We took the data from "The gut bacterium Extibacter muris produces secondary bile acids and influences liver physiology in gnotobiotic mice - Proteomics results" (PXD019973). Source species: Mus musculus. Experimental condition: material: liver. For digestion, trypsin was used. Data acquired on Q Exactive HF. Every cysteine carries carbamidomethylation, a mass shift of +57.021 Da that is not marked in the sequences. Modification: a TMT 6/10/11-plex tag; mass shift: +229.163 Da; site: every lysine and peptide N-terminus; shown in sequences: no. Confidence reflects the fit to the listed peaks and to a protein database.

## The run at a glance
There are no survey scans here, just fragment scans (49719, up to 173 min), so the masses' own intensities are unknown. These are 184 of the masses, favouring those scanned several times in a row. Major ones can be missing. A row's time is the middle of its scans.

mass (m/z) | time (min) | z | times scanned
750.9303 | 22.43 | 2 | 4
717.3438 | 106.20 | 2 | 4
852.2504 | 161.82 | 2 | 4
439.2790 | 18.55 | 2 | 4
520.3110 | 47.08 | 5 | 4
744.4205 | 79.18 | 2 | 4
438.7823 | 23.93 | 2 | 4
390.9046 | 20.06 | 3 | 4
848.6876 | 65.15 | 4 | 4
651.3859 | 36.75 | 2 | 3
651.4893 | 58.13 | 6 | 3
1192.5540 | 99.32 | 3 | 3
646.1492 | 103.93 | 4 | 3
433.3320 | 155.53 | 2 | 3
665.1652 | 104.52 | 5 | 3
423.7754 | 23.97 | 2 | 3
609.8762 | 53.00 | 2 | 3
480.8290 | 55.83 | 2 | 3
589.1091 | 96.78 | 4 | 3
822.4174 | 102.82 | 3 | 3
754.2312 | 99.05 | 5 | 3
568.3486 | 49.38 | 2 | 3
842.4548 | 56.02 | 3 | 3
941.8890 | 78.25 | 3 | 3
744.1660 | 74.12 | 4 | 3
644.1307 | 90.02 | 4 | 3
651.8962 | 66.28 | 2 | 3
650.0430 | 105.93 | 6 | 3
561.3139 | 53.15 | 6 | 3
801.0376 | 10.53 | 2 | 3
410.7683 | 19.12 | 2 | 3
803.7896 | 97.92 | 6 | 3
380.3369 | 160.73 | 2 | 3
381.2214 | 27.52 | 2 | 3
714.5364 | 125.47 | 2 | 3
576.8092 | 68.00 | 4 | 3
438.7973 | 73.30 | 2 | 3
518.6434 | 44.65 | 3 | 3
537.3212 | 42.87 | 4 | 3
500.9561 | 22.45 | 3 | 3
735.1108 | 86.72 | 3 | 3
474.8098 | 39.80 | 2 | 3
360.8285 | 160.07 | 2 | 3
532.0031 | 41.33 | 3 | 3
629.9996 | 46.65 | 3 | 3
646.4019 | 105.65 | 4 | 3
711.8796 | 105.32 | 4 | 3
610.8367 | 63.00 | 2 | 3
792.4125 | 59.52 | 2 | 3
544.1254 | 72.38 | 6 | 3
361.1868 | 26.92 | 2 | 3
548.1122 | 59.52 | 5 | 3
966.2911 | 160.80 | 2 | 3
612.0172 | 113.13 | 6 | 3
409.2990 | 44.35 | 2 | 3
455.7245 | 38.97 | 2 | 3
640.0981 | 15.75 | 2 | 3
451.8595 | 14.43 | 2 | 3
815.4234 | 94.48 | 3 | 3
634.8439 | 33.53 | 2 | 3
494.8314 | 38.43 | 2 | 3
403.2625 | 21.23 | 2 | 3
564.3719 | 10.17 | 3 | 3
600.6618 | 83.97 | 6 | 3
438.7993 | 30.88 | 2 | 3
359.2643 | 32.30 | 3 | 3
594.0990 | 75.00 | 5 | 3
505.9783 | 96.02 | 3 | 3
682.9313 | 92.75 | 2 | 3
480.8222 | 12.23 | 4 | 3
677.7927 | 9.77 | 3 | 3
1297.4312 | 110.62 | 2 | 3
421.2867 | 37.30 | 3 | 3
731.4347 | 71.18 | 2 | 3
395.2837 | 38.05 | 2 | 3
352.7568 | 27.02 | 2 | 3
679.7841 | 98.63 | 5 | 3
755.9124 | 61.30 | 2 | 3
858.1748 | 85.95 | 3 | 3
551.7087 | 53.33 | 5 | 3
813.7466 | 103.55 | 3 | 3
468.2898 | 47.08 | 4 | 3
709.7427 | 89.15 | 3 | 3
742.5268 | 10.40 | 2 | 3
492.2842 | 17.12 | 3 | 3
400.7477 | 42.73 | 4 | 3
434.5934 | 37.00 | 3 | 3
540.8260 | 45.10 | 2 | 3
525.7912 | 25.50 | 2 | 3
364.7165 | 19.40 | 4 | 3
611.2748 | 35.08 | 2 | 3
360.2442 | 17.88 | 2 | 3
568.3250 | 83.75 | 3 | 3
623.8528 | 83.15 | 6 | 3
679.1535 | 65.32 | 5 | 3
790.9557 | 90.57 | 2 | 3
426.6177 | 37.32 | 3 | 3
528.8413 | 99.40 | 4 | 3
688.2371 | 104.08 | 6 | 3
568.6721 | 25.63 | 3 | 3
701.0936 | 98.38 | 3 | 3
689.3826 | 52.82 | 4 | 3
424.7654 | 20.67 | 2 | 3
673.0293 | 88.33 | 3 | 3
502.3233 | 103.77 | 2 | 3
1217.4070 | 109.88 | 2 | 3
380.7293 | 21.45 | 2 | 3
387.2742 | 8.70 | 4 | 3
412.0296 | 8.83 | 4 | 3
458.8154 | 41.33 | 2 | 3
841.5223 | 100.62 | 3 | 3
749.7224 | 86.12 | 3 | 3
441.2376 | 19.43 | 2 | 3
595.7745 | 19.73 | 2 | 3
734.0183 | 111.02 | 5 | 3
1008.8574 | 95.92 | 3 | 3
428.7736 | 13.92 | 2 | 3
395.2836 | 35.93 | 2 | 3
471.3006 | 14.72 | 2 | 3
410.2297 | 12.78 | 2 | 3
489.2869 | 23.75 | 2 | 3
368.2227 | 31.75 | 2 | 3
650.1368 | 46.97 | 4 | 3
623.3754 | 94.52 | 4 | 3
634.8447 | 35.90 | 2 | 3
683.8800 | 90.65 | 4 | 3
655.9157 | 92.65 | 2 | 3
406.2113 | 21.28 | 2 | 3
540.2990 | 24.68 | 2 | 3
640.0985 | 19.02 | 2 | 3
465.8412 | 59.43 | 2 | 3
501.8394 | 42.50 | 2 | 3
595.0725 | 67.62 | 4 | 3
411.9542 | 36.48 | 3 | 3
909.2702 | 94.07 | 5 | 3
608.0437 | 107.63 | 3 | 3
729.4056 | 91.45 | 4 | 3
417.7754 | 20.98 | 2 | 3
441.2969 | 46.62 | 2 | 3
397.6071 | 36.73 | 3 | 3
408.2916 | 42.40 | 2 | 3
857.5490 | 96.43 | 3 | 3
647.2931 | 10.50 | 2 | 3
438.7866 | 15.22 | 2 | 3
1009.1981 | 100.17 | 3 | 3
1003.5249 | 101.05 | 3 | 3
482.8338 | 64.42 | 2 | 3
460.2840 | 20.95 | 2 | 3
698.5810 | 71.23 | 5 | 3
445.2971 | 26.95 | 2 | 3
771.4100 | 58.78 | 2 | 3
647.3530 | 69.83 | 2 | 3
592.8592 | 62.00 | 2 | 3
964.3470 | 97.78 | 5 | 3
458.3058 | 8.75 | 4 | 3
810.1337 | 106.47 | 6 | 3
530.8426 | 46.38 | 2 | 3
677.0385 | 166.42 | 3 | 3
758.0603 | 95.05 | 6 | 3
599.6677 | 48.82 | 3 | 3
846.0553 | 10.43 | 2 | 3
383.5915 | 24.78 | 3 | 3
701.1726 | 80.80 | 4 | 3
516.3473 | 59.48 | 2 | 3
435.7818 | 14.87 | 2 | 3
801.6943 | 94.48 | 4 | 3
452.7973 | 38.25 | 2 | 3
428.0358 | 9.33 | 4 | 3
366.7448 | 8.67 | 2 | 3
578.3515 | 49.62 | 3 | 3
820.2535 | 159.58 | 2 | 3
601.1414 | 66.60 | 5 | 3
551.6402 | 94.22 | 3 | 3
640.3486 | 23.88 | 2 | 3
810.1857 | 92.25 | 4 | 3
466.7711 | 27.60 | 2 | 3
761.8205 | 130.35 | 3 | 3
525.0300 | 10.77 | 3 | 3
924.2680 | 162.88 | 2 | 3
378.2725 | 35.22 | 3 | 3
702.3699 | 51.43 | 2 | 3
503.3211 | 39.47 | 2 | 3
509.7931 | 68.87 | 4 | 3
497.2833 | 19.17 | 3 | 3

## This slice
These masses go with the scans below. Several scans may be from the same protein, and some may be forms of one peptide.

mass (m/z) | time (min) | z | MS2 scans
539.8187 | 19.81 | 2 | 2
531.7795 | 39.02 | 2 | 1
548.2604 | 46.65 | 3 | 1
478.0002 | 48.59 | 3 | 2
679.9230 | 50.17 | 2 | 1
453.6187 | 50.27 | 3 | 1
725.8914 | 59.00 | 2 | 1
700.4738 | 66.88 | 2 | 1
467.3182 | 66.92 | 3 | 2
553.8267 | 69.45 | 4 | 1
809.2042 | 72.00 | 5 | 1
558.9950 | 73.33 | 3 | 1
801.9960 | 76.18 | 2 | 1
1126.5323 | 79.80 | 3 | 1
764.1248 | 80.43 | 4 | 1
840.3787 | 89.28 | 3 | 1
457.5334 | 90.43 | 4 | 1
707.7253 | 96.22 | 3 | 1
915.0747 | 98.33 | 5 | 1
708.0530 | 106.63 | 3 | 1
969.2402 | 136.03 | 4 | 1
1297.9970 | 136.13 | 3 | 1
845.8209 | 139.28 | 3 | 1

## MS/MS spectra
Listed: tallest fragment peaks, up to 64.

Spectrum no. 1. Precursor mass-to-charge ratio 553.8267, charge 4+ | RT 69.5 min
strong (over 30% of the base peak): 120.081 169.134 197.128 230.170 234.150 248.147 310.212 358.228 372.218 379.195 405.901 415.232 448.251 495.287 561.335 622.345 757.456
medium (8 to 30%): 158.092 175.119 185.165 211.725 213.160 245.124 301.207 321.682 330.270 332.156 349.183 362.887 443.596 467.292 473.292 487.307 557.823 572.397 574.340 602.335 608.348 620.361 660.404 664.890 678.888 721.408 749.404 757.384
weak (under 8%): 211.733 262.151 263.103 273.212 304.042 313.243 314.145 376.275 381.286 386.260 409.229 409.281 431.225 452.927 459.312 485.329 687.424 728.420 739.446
Fragment assignments: imm F 120.081, y1-NH3+ 158.092, int(VP-CO) 169.134, y1+ 175.119, int(IV-CO) 185.165, int(VP) 197.128, int(IV) 213.160, tag ion 230.170, y2-NH3+ 245.124, b3++ 248.147, y2+ 262.151, int(FD) 263.103, a1+ 273.212, b1+ 301.207, int(IVP) 310.212, b4++ 321.682, y3-NH3+ 332.156, y3+ 349.183, b2+ 358.228, b6+++ 372.218, b5++ 379.195, int(IVPV) 409.281, b7+++ 415.232, y4-NH3+ 431.225, y4+ 448.251, b8+++ 452.927, int(KE-CO) 459.312, a3+ 467.292, int(DK) 473.292, int(KE) 487.307, b3+ 495.287, b6++ 557.823, y5+ 561.335, int(DKE) 602.335, int(FDK) 620.361, b7++ 622.345, y6+ 660.404, b8++ 678.888, b9++ 728.420, y7-H2O+ 739.446, int(FDKE) 749.404, b5+ 757.384, y7+ 757.456
Sequence: AGHFDKEIVPVLVSSR - 0.99

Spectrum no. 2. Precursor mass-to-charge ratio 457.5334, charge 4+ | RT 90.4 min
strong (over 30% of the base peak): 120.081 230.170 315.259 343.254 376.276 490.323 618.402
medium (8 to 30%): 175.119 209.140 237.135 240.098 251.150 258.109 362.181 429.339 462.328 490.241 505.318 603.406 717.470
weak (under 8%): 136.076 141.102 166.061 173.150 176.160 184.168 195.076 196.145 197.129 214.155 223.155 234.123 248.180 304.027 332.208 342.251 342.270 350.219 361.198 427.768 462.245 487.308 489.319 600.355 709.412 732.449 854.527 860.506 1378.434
Fragment assignments: imm F 120.081, int(HV-CO) 209.140, int(IH-CO) 223.155, tag ion 230.170, int(HV) 237.135, int(EQ-H2O) 240.098, int(IH) 251.150, int(EQ) 258.109, a1+ 315.259, b1+ 343.254, int(IHV) 350.219, y1+ 376.276, y5++ 427.768, a2+ 462.328, y2-H2O+ 487.308, b2+ 490.323, y2+ 505.318, b3+ 603.406, y3+ 618.402, y4+ 717.470, b4+ 732.449, y5+ 854.527, b5+ 860.506
Sequence: LFLEQIHVLEK - 0.99

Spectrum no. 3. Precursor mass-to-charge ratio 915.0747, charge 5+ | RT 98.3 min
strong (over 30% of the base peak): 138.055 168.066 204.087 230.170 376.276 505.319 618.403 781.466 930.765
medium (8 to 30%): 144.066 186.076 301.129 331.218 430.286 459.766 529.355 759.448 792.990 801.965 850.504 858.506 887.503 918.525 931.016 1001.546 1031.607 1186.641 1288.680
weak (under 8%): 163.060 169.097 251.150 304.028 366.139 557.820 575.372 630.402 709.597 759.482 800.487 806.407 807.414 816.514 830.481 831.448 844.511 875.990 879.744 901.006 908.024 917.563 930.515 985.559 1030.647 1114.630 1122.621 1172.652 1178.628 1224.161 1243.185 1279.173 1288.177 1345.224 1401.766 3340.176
Fragment assignments: HexNAc fragment oxonium 138.055, HexNAc fragment oxonium 144.066, HexNAc-2H2O oxonium 168.066, HexNAc-H2O oxonium 186.076, HexNAc oxonium 204.087, tag ion 230.170, int(LH) 251.150, int(HY) 301.129, b1+ 331.218, HexHexNAc oxonium 366.139, y1+ 376.276, b2+ 430.286, y5++ 459.766, y2+ 505.319, b3+ 529.355, y3+ 618.403, b4+ 630.402, b5+ 759.448, y4+ 781.466, b11++ 792.990, b6+ 830.481, b12++ 850.504, Y0++++ 879.744, b7+ 887.503, y5+ 918.525, Y1++++ 930.515, Y1++++ isotope 930.765, Y1++++ 2nd isotope 931.016, b8+ 1001.546, y6+ 1031.607, b9+ 1114.630, Y0+++ 1172.652, b18++ 1186.641, b19++ 1243.185
Sequence: TVVTEAGNLLKDN(HexNAc2Hex4)ATQEEILHYLEK selected as M+1 - 0.90

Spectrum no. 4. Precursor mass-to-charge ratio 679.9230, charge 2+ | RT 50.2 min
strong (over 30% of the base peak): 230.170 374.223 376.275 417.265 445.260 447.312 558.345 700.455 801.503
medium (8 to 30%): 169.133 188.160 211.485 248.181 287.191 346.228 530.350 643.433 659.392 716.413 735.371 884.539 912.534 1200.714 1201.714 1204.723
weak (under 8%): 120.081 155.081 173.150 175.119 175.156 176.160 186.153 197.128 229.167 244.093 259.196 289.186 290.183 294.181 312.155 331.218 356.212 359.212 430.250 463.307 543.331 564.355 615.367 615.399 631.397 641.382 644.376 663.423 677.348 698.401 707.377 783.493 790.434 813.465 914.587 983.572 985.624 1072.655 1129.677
Fragment assignments: int(GP) 155.081, int(PV-CO) 169.133, int(PV) 197.128, tag ion 230.170, a1+ 259.196, b1+ 287.191, a2+ 346.228, b2-H2O+ 356.212, b2+ 374.223, y1+ 376.275, a3+ 417.265, b3+ 445.260, y2+ 447.312, a4+ 530.350, b4+ 558.345, a5+ 631.397, b5-H2O+ 641.382, y4+ 643.433, b5+ 659.392, b6-H2O+ 698.401, y5+ 700.455, b6+ 716.413, y6-H2O+ 783.493, y6+ 801.503, b7+ 813.465, a8+ 884.539, b8+ 912.534, y7+ 914.587, b9+ 983.572, y8+ 985.624, y9+ 1072.655
Sequence: GSAITGPVAK - 0.99

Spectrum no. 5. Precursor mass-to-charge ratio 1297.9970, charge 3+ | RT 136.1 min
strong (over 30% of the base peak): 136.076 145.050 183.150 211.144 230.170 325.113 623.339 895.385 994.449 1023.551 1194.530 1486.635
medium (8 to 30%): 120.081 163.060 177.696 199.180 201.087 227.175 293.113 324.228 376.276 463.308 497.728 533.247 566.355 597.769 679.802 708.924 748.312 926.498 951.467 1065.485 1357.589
Fragment assignments: imm F 120.081, imm Y 136.076, int(PL-CO) 183.150, int(LL-CO) 199.180, int(AE) 201.087, int(PL) 211.144, int(LL) 227.175, tag ion 230.170, int(EY) 293.113, int(PLL) 324.228, y1+ 376.276, y2+ 463.308, int(PLLLE) 566.355, y3+ 623.339, b4+ 748.312, b5+ 895.385, y6+ 926.498, b6+ 994.449, y7+ 1023.551, b7+ 1065.485, b8+ 1194.530, b9+ 1357.589, b10+ 1486.635
Sequence: QCDDFVAEYEPLLLEILVEVM(ox)DPGFVCSK selected as M+2 - 0.80; QCDDFVAEYEP(ox)LLLEILVEVMDPGFVCSK selected as M+2 - 0.10

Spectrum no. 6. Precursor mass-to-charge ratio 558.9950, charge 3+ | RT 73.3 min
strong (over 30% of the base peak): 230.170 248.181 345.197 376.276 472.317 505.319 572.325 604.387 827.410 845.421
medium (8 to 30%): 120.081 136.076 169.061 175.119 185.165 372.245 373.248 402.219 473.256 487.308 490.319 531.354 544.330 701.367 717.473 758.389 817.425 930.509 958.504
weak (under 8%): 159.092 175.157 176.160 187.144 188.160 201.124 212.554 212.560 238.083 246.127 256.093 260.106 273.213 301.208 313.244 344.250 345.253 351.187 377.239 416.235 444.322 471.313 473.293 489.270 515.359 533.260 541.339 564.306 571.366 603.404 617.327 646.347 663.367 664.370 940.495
Fragment assignments: int(SL) 201.124, tag ion 230.170, b1+ 345.197, y1+ 376.276, b2+ 416.235, b3+ 473.256, y2-H2O+ 487.308, y2+ 505.319, a4+ 544.330, b4+ 572.325, y3+ 604.387, b5+ 701.367, y4+ 717.473, b6+ 758.389, a7+ 817.425, b7-H2O+ 827.410, b7+ 845.421, a8+ 930.509, b8-H2O+ 940.495, b8+ 958.504
Sequence: N(deam)AGVEGSLIVEK - 0.99

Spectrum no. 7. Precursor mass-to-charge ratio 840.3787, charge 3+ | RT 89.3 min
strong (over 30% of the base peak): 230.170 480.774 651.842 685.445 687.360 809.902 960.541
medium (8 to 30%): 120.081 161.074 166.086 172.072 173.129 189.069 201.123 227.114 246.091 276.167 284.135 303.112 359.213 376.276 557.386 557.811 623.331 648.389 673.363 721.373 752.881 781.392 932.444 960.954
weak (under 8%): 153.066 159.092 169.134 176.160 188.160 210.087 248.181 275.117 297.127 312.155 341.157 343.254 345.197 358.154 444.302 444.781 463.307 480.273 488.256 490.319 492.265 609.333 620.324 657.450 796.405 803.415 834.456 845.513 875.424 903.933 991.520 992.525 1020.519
Fragment assignments: imm F 120.081, int(GM-CO) 161.074, y1+ 166.086, int(GGG) 172.072, int(GM) 189.069, tag ion 230.170, int(GMG) 246.091, y2+ 297.127, int(GGMG) 303.112, b1+ 359.213, b4++ 480.774, b2+ 488.256, b6++ 557.811, b7++ 623.331, b8++ 651.842, b9++ 687.360, b10++ 752.881, b11++ 781.392, b12++ 809.902, b3+ 845.513, b13++ 875.424, b14++ 903.933, b15++ 932.444, b4+ 960.541, b16++ 960.954
Sequence: EEKDPGMGAMGGMGGGMGGGMF - 0.99

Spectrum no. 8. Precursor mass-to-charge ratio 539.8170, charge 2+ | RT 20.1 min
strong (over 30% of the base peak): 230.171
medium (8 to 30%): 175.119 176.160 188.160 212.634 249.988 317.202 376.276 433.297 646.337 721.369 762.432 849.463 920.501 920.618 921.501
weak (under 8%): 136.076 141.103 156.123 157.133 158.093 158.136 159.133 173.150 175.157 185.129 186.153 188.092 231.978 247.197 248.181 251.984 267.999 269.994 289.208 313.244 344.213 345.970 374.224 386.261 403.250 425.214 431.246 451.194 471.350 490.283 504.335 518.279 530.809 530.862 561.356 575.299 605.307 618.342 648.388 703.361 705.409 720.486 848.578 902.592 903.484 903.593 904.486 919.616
Fragment assignments: tag ion 230.171, a1+ 289.208, b1+ 317.202, b2+ 374.224, y1+ 376.276, a3+ 403.250, b3+ 431.246, y2+ 433.297, a4+ 490.283, y3+ 504.335, b4+ 518.279, precursor-H2O++ 530.809, y4+ 561.356, b5+ 575.299, a6+ 618.342, b6+ 646.337, y5+ 648.388, b7+ 703.361, y6+ 705.409, y7+ 762.432
Sequence: SGGSGAGK - 0.99

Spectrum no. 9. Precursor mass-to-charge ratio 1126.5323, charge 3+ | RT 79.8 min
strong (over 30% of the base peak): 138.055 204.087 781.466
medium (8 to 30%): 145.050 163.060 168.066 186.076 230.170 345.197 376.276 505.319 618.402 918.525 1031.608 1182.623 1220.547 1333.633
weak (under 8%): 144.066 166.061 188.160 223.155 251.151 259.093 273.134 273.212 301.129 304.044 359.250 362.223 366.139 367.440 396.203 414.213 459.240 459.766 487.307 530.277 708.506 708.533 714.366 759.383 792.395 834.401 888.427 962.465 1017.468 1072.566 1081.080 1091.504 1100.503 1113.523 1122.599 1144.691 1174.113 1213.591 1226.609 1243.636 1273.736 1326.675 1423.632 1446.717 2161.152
Fragment assignments: HexNAc fragment oxonium 138.055, HexNAc fragment oxonium 144.066, HexNAc-2H2O oxonium 168.066, HexNAc-H2O oxonium 186.076, HexNAc oxonium 204.087, int(LH-CO) 223.155, tag ion 230.170, int(LH) 251.151, int(EE) 259.093, int(HY-CO) 273.134, int(HY) 301.129, b1+ 345.197, y1-NH3+ 359.250, HexHexNAc oxonium 366.139, y1+ 376.276, int(LHY) 414.213, b2+ 459.240, y5++ 459.766, y2-H2O+ 487.307, y2+ 505.319, b3+ 530.277, y3+ 618.402, b5+ 759.383, y4+ 781.466, b6+ 888.427, y5+ 918.525, b7+ 1017.468, y6+ 1031.608, Y0++ 1081.080, b8-NH3+ 1113.523, y7+ 1144.691, Y1++ 1182.623, b9-NH3+ 1226.609, b9+ 1243.636, y8+ 1273.736, Y0+ 2161.152
Sequence: DN(HexNAc2Hex5)ATQEEILHYLEK - 0.90

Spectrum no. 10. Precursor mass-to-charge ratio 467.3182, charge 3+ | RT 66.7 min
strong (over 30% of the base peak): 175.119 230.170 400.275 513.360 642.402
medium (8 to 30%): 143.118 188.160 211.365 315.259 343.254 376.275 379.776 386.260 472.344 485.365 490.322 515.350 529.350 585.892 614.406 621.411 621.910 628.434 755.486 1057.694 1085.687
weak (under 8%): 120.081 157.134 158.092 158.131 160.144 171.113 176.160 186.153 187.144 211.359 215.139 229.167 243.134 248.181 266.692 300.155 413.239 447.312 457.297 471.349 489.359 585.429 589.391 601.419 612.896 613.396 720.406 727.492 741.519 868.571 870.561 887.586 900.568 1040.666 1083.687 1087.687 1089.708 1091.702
Fragment assignments: int(GI-CO) 143.118, y1-NH3+ 158.092, int(GI) 171.113, y1+ 175.119, int(IE-CO) 215.139, tag ion 230.170, int(IE) 243.134, y2++ 266.692, int(GIE) 300.155, a1+ 315.259, b1+ 343.254, y4++ 379.776, b2+ 400.275, int(GIEI) 413.239, int(IK) 471.349, a3+ 485.365, b3+ 513.360, y2-NH3+ 515.350, y7++ 529.350, a4+ 614.406, y3-NH3+ 628.434, b4+ 642.402, a5+ 727.492, y4-NH3+ 741.519, b5+ 755.486, b6+ 868.571, y5-NH3+ 870.561, y5+ 887.586, y7-NH3+ 1040.666, y7+ 1057.694
Sequence: IGIEIIKR - 0.99

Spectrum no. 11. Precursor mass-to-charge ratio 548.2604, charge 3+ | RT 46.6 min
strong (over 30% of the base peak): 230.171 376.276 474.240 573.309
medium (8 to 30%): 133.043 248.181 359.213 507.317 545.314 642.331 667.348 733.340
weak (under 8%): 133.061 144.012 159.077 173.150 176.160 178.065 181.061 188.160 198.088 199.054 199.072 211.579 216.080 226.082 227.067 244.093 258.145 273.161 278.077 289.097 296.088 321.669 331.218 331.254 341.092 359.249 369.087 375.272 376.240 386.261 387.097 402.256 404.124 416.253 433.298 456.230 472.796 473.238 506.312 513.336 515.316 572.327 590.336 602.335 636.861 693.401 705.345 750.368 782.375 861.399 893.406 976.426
Fragment assignments: imm C(cam) 133.043, tag ion 230.171, int(QD) 244.093, int(CQ) 289.097, a1+ 331.218, b1+ 359.213, y1-NH3+ 359.249, y1+ 376.276, int(CQD) 404.124, b2-H2O+ 456.230, b2+ 474.240, y2+ 507.317, a3+ 545.314, b3+ 573.309, y3+ 667.348, a4+ 705.345, b4+ 733.340, y4+ 782.375, b5+ 861.399, y5-NH3+ 893.406, b6+ 976.426
Sequence: EDVCQDCMK - 0.99

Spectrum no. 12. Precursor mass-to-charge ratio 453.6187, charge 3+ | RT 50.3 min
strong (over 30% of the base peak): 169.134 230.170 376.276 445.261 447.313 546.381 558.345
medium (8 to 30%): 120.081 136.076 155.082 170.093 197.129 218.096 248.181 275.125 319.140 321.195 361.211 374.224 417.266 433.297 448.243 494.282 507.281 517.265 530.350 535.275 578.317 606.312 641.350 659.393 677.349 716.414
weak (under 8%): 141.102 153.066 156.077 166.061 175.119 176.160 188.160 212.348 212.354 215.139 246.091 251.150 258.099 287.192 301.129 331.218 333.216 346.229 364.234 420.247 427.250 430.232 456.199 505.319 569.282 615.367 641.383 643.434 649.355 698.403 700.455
The same neutral mass as scan 4, in a different charge state and at about the same time. The peaks in common include that scan's b3+, b4+, b5+, b6+, y1+, y2+, y4+ and y5+.
Fragment assignments: int(GP) 155.082, int(PV-CO) 169.134, int(PV) 197.129, int(IT) 215.139, tag ion 230.170, b1+ 287.192, a2+ 346.229, b2+ 374.224, y1+ 376.276, a3+ 417.266, b3-H2O+ 427.250, b3+ 445.261, y2+ 447.313, a4+ 530.350, y3+ 546.381, b4+ 558.345, b5-H2O+ 641.383, y4+ 643.434, b5+ 659.393, b6-H2O+ 698.403, y5+ 700.455, b6+ 716.414
Sequence: GSAITGPVAK - 0.99

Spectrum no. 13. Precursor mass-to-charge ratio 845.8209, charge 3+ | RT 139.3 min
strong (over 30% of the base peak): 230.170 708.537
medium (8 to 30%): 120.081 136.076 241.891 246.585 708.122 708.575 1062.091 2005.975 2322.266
Fragment assignments: no assignments
Sequence: no peptide assigned

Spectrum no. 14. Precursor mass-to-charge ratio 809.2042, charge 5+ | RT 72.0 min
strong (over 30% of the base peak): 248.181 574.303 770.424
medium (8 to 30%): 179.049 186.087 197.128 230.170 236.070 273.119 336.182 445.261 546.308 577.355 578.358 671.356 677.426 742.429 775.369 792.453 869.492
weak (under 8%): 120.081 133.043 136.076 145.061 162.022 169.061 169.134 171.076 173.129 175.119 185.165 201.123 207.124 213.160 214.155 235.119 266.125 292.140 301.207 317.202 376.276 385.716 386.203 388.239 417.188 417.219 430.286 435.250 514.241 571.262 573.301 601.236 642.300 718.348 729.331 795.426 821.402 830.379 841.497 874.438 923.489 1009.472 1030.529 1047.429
Fragment assignments: y1+ 175.119, tag ion 230.170, y2-NH3+ 273.119, b1+ 317.202, y7++ 385.716, b2+ 445.261, a3+ 546.308, b3+ 574.303, b4+ 671.356
Sequence: SQEPISSEDSVAPRSPLDMASSRSSDAVRPVGQVDR - 0.55; anything else - 0.45

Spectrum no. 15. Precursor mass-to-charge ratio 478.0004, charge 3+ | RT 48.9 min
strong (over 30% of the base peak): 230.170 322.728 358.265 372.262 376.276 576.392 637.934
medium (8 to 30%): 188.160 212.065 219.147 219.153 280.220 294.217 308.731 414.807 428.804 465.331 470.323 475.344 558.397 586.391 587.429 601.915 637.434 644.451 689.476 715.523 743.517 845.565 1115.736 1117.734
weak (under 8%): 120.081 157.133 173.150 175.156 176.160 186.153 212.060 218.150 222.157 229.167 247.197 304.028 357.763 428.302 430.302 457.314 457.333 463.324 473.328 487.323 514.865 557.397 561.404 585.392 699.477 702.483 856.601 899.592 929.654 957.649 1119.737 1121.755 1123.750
Fragment assignments: tag ion 230.170, b1++ 294.217, b2++ 322.728, y1-H2O+ 358.265, b3++ 372.262, y1+ 376.276, b4++ 428.804, y2-H2O+ 457.333, b5-H2O++ 470.323, y2+ 475.344, y3+ 576.392, b1+ 587.429, b2+ 644.451, y4+ 689.476, a3+ 715.523, b3+ 743.517, y6+ 845.565, b4+ 856.601, a5+ 929.654, b5+ 957.649
Sequence: KGVITVK - 0.99

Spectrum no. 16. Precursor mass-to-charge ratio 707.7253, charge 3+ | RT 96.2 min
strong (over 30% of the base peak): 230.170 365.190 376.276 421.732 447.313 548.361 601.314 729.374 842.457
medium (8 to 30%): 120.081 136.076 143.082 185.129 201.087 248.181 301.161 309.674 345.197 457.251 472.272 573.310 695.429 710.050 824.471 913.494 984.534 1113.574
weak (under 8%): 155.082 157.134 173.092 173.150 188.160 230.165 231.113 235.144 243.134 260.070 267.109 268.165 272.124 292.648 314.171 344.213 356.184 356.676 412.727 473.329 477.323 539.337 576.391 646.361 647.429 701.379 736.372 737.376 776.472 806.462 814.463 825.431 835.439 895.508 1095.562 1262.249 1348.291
Fragment assignments: imm F 120.081, int(AA) 143.082, int(TA-H2O) 155.082, int(LA-CO) 157.134, int(TA) 173.092, int(LA) 185.129, int(AE) 201.087, tag ion 230.170, int(EL) 243.134, int(AAE) 272.124, int(AEL) 314.171, b1+ 344.213, y1+ 376.276, y2+ 447.313, b2+ 472.272, y3+ 548.361, b3+ 601.314, y4+ 695.429, a4+ 701.379, b4+ 729.374, y5-H2O+ 806.462, a5+ 814.463, y5+ 824.471, b5-NH3+ 825.431, b5+ 842.457, y6+ 895.508, b6+ 913.494, b7+ 984.534, b8-H2O+ 1095.562, b8+ 1113.574
Sequence: NQEQLAAELAEFTAK - 0.99

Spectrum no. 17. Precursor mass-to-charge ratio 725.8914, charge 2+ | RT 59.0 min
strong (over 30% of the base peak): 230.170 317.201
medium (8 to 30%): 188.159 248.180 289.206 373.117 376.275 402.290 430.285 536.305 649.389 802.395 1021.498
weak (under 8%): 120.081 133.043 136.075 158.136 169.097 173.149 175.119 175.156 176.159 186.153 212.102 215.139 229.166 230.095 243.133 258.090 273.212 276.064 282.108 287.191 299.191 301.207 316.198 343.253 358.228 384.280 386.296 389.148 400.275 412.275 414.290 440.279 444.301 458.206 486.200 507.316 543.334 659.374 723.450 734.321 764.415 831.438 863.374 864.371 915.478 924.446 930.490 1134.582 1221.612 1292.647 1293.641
Fragment assignments: imm C(cam) 133.043, int(PC-CO) 230.095, tag ion 230.170, int(PC) 258.090, int(CD) 276.064, a1+ 289.206, b1+ 317.201, int(PCD) 373.117, y1+ 376.275, int(CDI) 389.148, a2+ 402.290, b2-H2O+ 412.275, b2+ 430.285, int(LPCD) 486.200, y2+ 536.305, y3+ 649.389, y4+ 764.415, b5+ 802.395, b6+ 915.478, y5+ 924.446, y6+ 1021.498, y7+ 1134.582
Sequence: SLPCDICK - 0.99

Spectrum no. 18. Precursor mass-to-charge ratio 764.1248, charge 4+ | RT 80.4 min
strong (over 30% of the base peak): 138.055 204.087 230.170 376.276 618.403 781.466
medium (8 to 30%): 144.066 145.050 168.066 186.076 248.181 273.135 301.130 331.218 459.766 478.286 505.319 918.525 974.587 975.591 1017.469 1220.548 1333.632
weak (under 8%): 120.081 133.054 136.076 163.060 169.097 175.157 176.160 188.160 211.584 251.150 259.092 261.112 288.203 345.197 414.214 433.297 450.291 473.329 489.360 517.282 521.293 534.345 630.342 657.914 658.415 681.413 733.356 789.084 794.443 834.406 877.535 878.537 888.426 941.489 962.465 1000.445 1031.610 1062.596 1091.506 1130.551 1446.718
Fragment assignments: no assignments
Sequence: not identified

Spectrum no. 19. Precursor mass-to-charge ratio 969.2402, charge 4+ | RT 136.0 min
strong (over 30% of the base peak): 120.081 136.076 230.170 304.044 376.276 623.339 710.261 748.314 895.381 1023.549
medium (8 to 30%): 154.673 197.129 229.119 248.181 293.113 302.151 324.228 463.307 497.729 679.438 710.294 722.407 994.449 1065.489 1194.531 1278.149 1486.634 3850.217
Fragment assignments: imm F 120.081, imm Y 136.076, int(VE) 229.119, tag ion 230.170, int(EY) 293.113, int(PGF) 302.151, int(PLL) 324.228, y1+ 376.276, y2+ 463.307, y3+ 623.339, int(PLLLEI) 679.438, y4+ 722.407, b4+ 748.314, b5+ 895.381, b6+ 994.449, y7+ 1023.549, b7+ 1065.489, b8+ 1194.531, b10+ 1486.634
Sequence: QCDDFVAEYEPLLLEILVEVMDPGFVCSK - 0.90

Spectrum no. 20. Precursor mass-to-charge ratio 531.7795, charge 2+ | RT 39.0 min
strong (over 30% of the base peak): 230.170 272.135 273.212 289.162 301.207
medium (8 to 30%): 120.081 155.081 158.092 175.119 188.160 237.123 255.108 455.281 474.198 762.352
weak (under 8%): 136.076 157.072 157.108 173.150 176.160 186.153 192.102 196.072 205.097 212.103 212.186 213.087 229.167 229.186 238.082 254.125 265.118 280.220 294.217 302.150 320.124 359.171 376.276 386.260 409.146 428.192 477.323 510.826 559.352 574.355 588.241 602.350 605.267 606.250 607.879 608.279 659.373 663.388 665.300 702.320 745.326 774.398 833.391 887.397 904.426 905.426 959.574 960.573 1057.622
Fragment assignments: imm F 120.081, int(PG) 155.081, y1-H2O+ 157.108, y1-NH3+ 158.092, y1+ 175.119, int(GF) 205.097, tag ion 230.170, y2-NH3+ 272.135, a1+ 273.212, y2+ 289.162, b1+ 301.207, int(PGF) 302.150, int(FGD) 320.124, int(PGFG) 359.171, b3+ 455.281, int(PGFGD) 474.198, a4+ 574.355, int(PGFGDN) 588.241, b4+ 602.350, y5+ 608.279, b5+ 659.373, y6+ 665.300, y7-NH3+ 745.326, y7+ 762.352, b6+ 774.398
Sequence: APGFGDNR - 0.99

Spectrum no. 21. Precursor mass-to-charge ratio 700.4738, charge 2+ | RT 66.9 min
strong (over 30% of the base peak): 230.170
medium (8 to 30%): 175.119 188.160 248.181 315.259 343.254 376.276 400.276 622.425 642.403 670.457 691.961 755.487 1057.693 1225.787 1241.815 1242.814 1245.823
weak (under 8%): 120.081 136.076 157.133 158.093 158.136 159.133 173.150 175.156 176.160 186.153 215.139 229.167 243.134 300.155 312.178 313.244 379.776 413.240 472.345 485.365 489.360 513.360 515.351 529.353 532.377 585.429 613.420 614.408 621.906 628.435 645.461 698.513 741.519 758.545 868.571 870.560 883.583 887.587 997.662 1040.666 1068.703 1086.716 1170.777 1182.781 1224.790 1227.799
Same neutral mass as scan 10, at another charge and at about the same time. Shared peaks include scan 10's b4+, b5+, b6+, y1+, y4++, y5+, y7+ and y7++.
Fragment assignments: y1-NH3+ 158.093, y1+ 175.119, tag ion 230.170, int(GIE) 300.155, a1+ 315.259, b1+ 343.254, y4++ 379.776, b2+ 400.276, int(GIEI) 413.240, a3+ 485.365, b3+ 513.360, y2-NH3+ 515.351, y7++ 529.353, y2+ 532.377, b7++ 613.420, a4+ 614.408, y3-NH3+ 628.435, b4+ 642.403, y3+ 645.461, precursor-NH3++ 691.961, y4-NH3+ 741.519, b5+ 755.487, y4+ 758.545, b6+ 868.571, y5-NH3+ 870.560, y5+ 887.587, y7-NH3+ 1040.666, y7+ 1057.693
Sequence: IGIEIIKR - 0.99

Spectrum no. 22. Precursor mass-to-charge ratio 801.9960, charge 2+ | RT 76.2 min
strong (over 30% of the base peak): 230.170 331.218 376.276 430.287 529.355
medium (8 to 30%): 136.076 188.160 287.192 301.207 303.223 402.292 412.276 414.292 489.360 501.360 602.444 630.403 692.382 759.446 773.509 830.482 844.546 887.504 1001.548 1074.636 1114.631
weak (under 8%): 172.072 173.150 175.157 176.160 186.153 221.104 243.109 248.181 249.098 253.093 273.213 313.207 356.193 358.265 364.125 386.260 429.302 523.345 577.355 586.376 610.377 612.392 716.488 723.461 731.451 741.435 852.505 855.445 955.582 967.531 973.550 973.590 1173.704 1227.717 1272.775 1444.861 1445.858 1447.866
Fragment assignments: int(GN) 172.072, tag ion 230.170, int(AGN) 243.109, a1+ 303.223, b1+ 331.218, int(AGNL) 356.193, y1-H2O+ 358.265, y1+ 376.276, a2+ 402.292, b2-H2O+ 412.276, b2+ 430.287, y2+ 489.360, a3+ 501.360, b3+ 529.355, y3+ 602.444, b4-H2O+ 612.392, b4+ 630.403, y4+ 716.488, a5+ 731.451, b5-H2O+ 741.435, b5+ 759.446, y5+ 773.509, b6+ 830.482, y6+ 844.546, b7+ 887.504, y7-H2O+ 955.582, a8+ 973.550, y7+ 973.590, b8+ 1001.548, y8+ 1074.636, b9+ 1114.631, y9+ 1173.704, b10+ 1227.717, y10+ 1272.775
Sequence: TVVTEAGNLLK - 0.99

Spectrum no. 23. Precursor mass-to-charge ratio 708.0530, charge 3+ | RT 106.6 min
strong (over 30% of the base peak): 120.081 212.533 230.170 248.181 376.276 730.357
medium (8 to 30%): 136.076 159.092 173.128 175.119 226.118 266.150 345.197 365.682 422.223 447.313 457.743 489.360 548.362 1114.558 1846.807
Against scan 16, the neutral mass is about 0.98 Da heavier. Shared peaks include that scan's y1+, y2+ and y3+. Shifted by that mass: scan 16's b1+ to 345.197, b4+ to 730.357, b8+ to 1114.558.
Fragment assignments: imm F 120.081, tag ion 230.170, b1+ 345.197, y1+ 376.276, y2+ 447.313, y3+ 548.362, b4+ 730.357, b8+ 1114.558
Sequence: N(deam)QEQLAAELAEFTAK - 0.90

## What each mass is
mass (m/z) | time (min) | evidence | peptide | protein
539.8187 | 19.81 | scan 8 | SGGSGAGK | Pfdn2
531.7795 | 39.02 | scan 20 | APGFGDNR | Hspd1
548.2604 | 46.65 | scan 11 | EDVCQDCMK | Psap
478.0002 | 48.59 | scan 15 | KGVITVK | Hspd1
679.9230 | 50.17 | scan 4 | GSAITGPVAK | Rpl23
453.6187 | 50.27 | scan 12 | GSAITGPVAK | Rpl23
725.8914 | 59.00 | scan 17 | SLPCDICK | Psap
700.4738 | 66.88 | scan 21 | IGIEIIKR | Hspd1
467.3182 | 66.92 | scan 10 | IGIEIIKR | Hspd1
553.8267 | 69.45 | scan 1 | AGHFDKEIVPVLVSSR | Acat2
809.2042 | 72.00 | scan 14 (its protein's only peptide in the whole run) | SQEPISSEDSVAPRSPLDMASSRSSDAVRPVGQVDR (uncertain) | Szt2, if the peptide is right (rests on one peptide)
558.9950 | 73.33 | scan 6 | N(deam)AGVEGSLIVEK | Hspd1
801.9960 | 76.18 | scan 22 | TVVTEAGNLLK | Psap
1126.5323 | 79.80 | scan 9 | DN(HexNAc2Hex5)ATQEEILHYLEK | Psap
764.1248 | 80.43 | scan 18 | no label | -
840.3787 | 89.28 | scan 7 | EEKDPGMGAMGGMGGGMGGGMF | Hspd1
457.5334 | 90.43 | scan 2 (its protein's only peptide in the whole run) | LFLEQIHVLEK | Mup2 (rests on one peptide)
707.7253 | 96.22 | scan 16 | NQEQLAAELAEFTAK | Rdx
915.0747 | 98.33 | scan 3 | TVVTEAGNLLKDN(HexNAc2Hex4)ATQEEILHYLEK selected as M+1 | Psap
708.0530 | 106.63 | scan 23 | N(deam)QEQLAAELAEFTAK | Rdx
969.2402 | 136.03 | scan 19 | QCDDFVAEYEPLLLEILVEVMDPGFVCSK | Psap
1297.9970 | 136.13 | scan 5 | QCDDFVAEYEPLLLEILVEVM(ox)DPGFVCSK selected as M+2 (site uncertain) | Psap
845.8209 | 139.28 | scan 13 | no label | -

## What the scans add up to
- Scans 3, 5, 9, 11, 17, 19 and 22: 6 peptides of Prosaposin (Psap, Q61207). These scans cover residues 60-92, 194-202 and 483-511 of its 557 residues.
- Scans 6, 7, 10, 15, 20 and 21: 5 peptides of 60 kDa heat shock protein, mitochondrial (Hspd1, P63038). These scans cover residues 196-202, 302-309, 463-470, 482-493 and 552-573 of its 573 residues.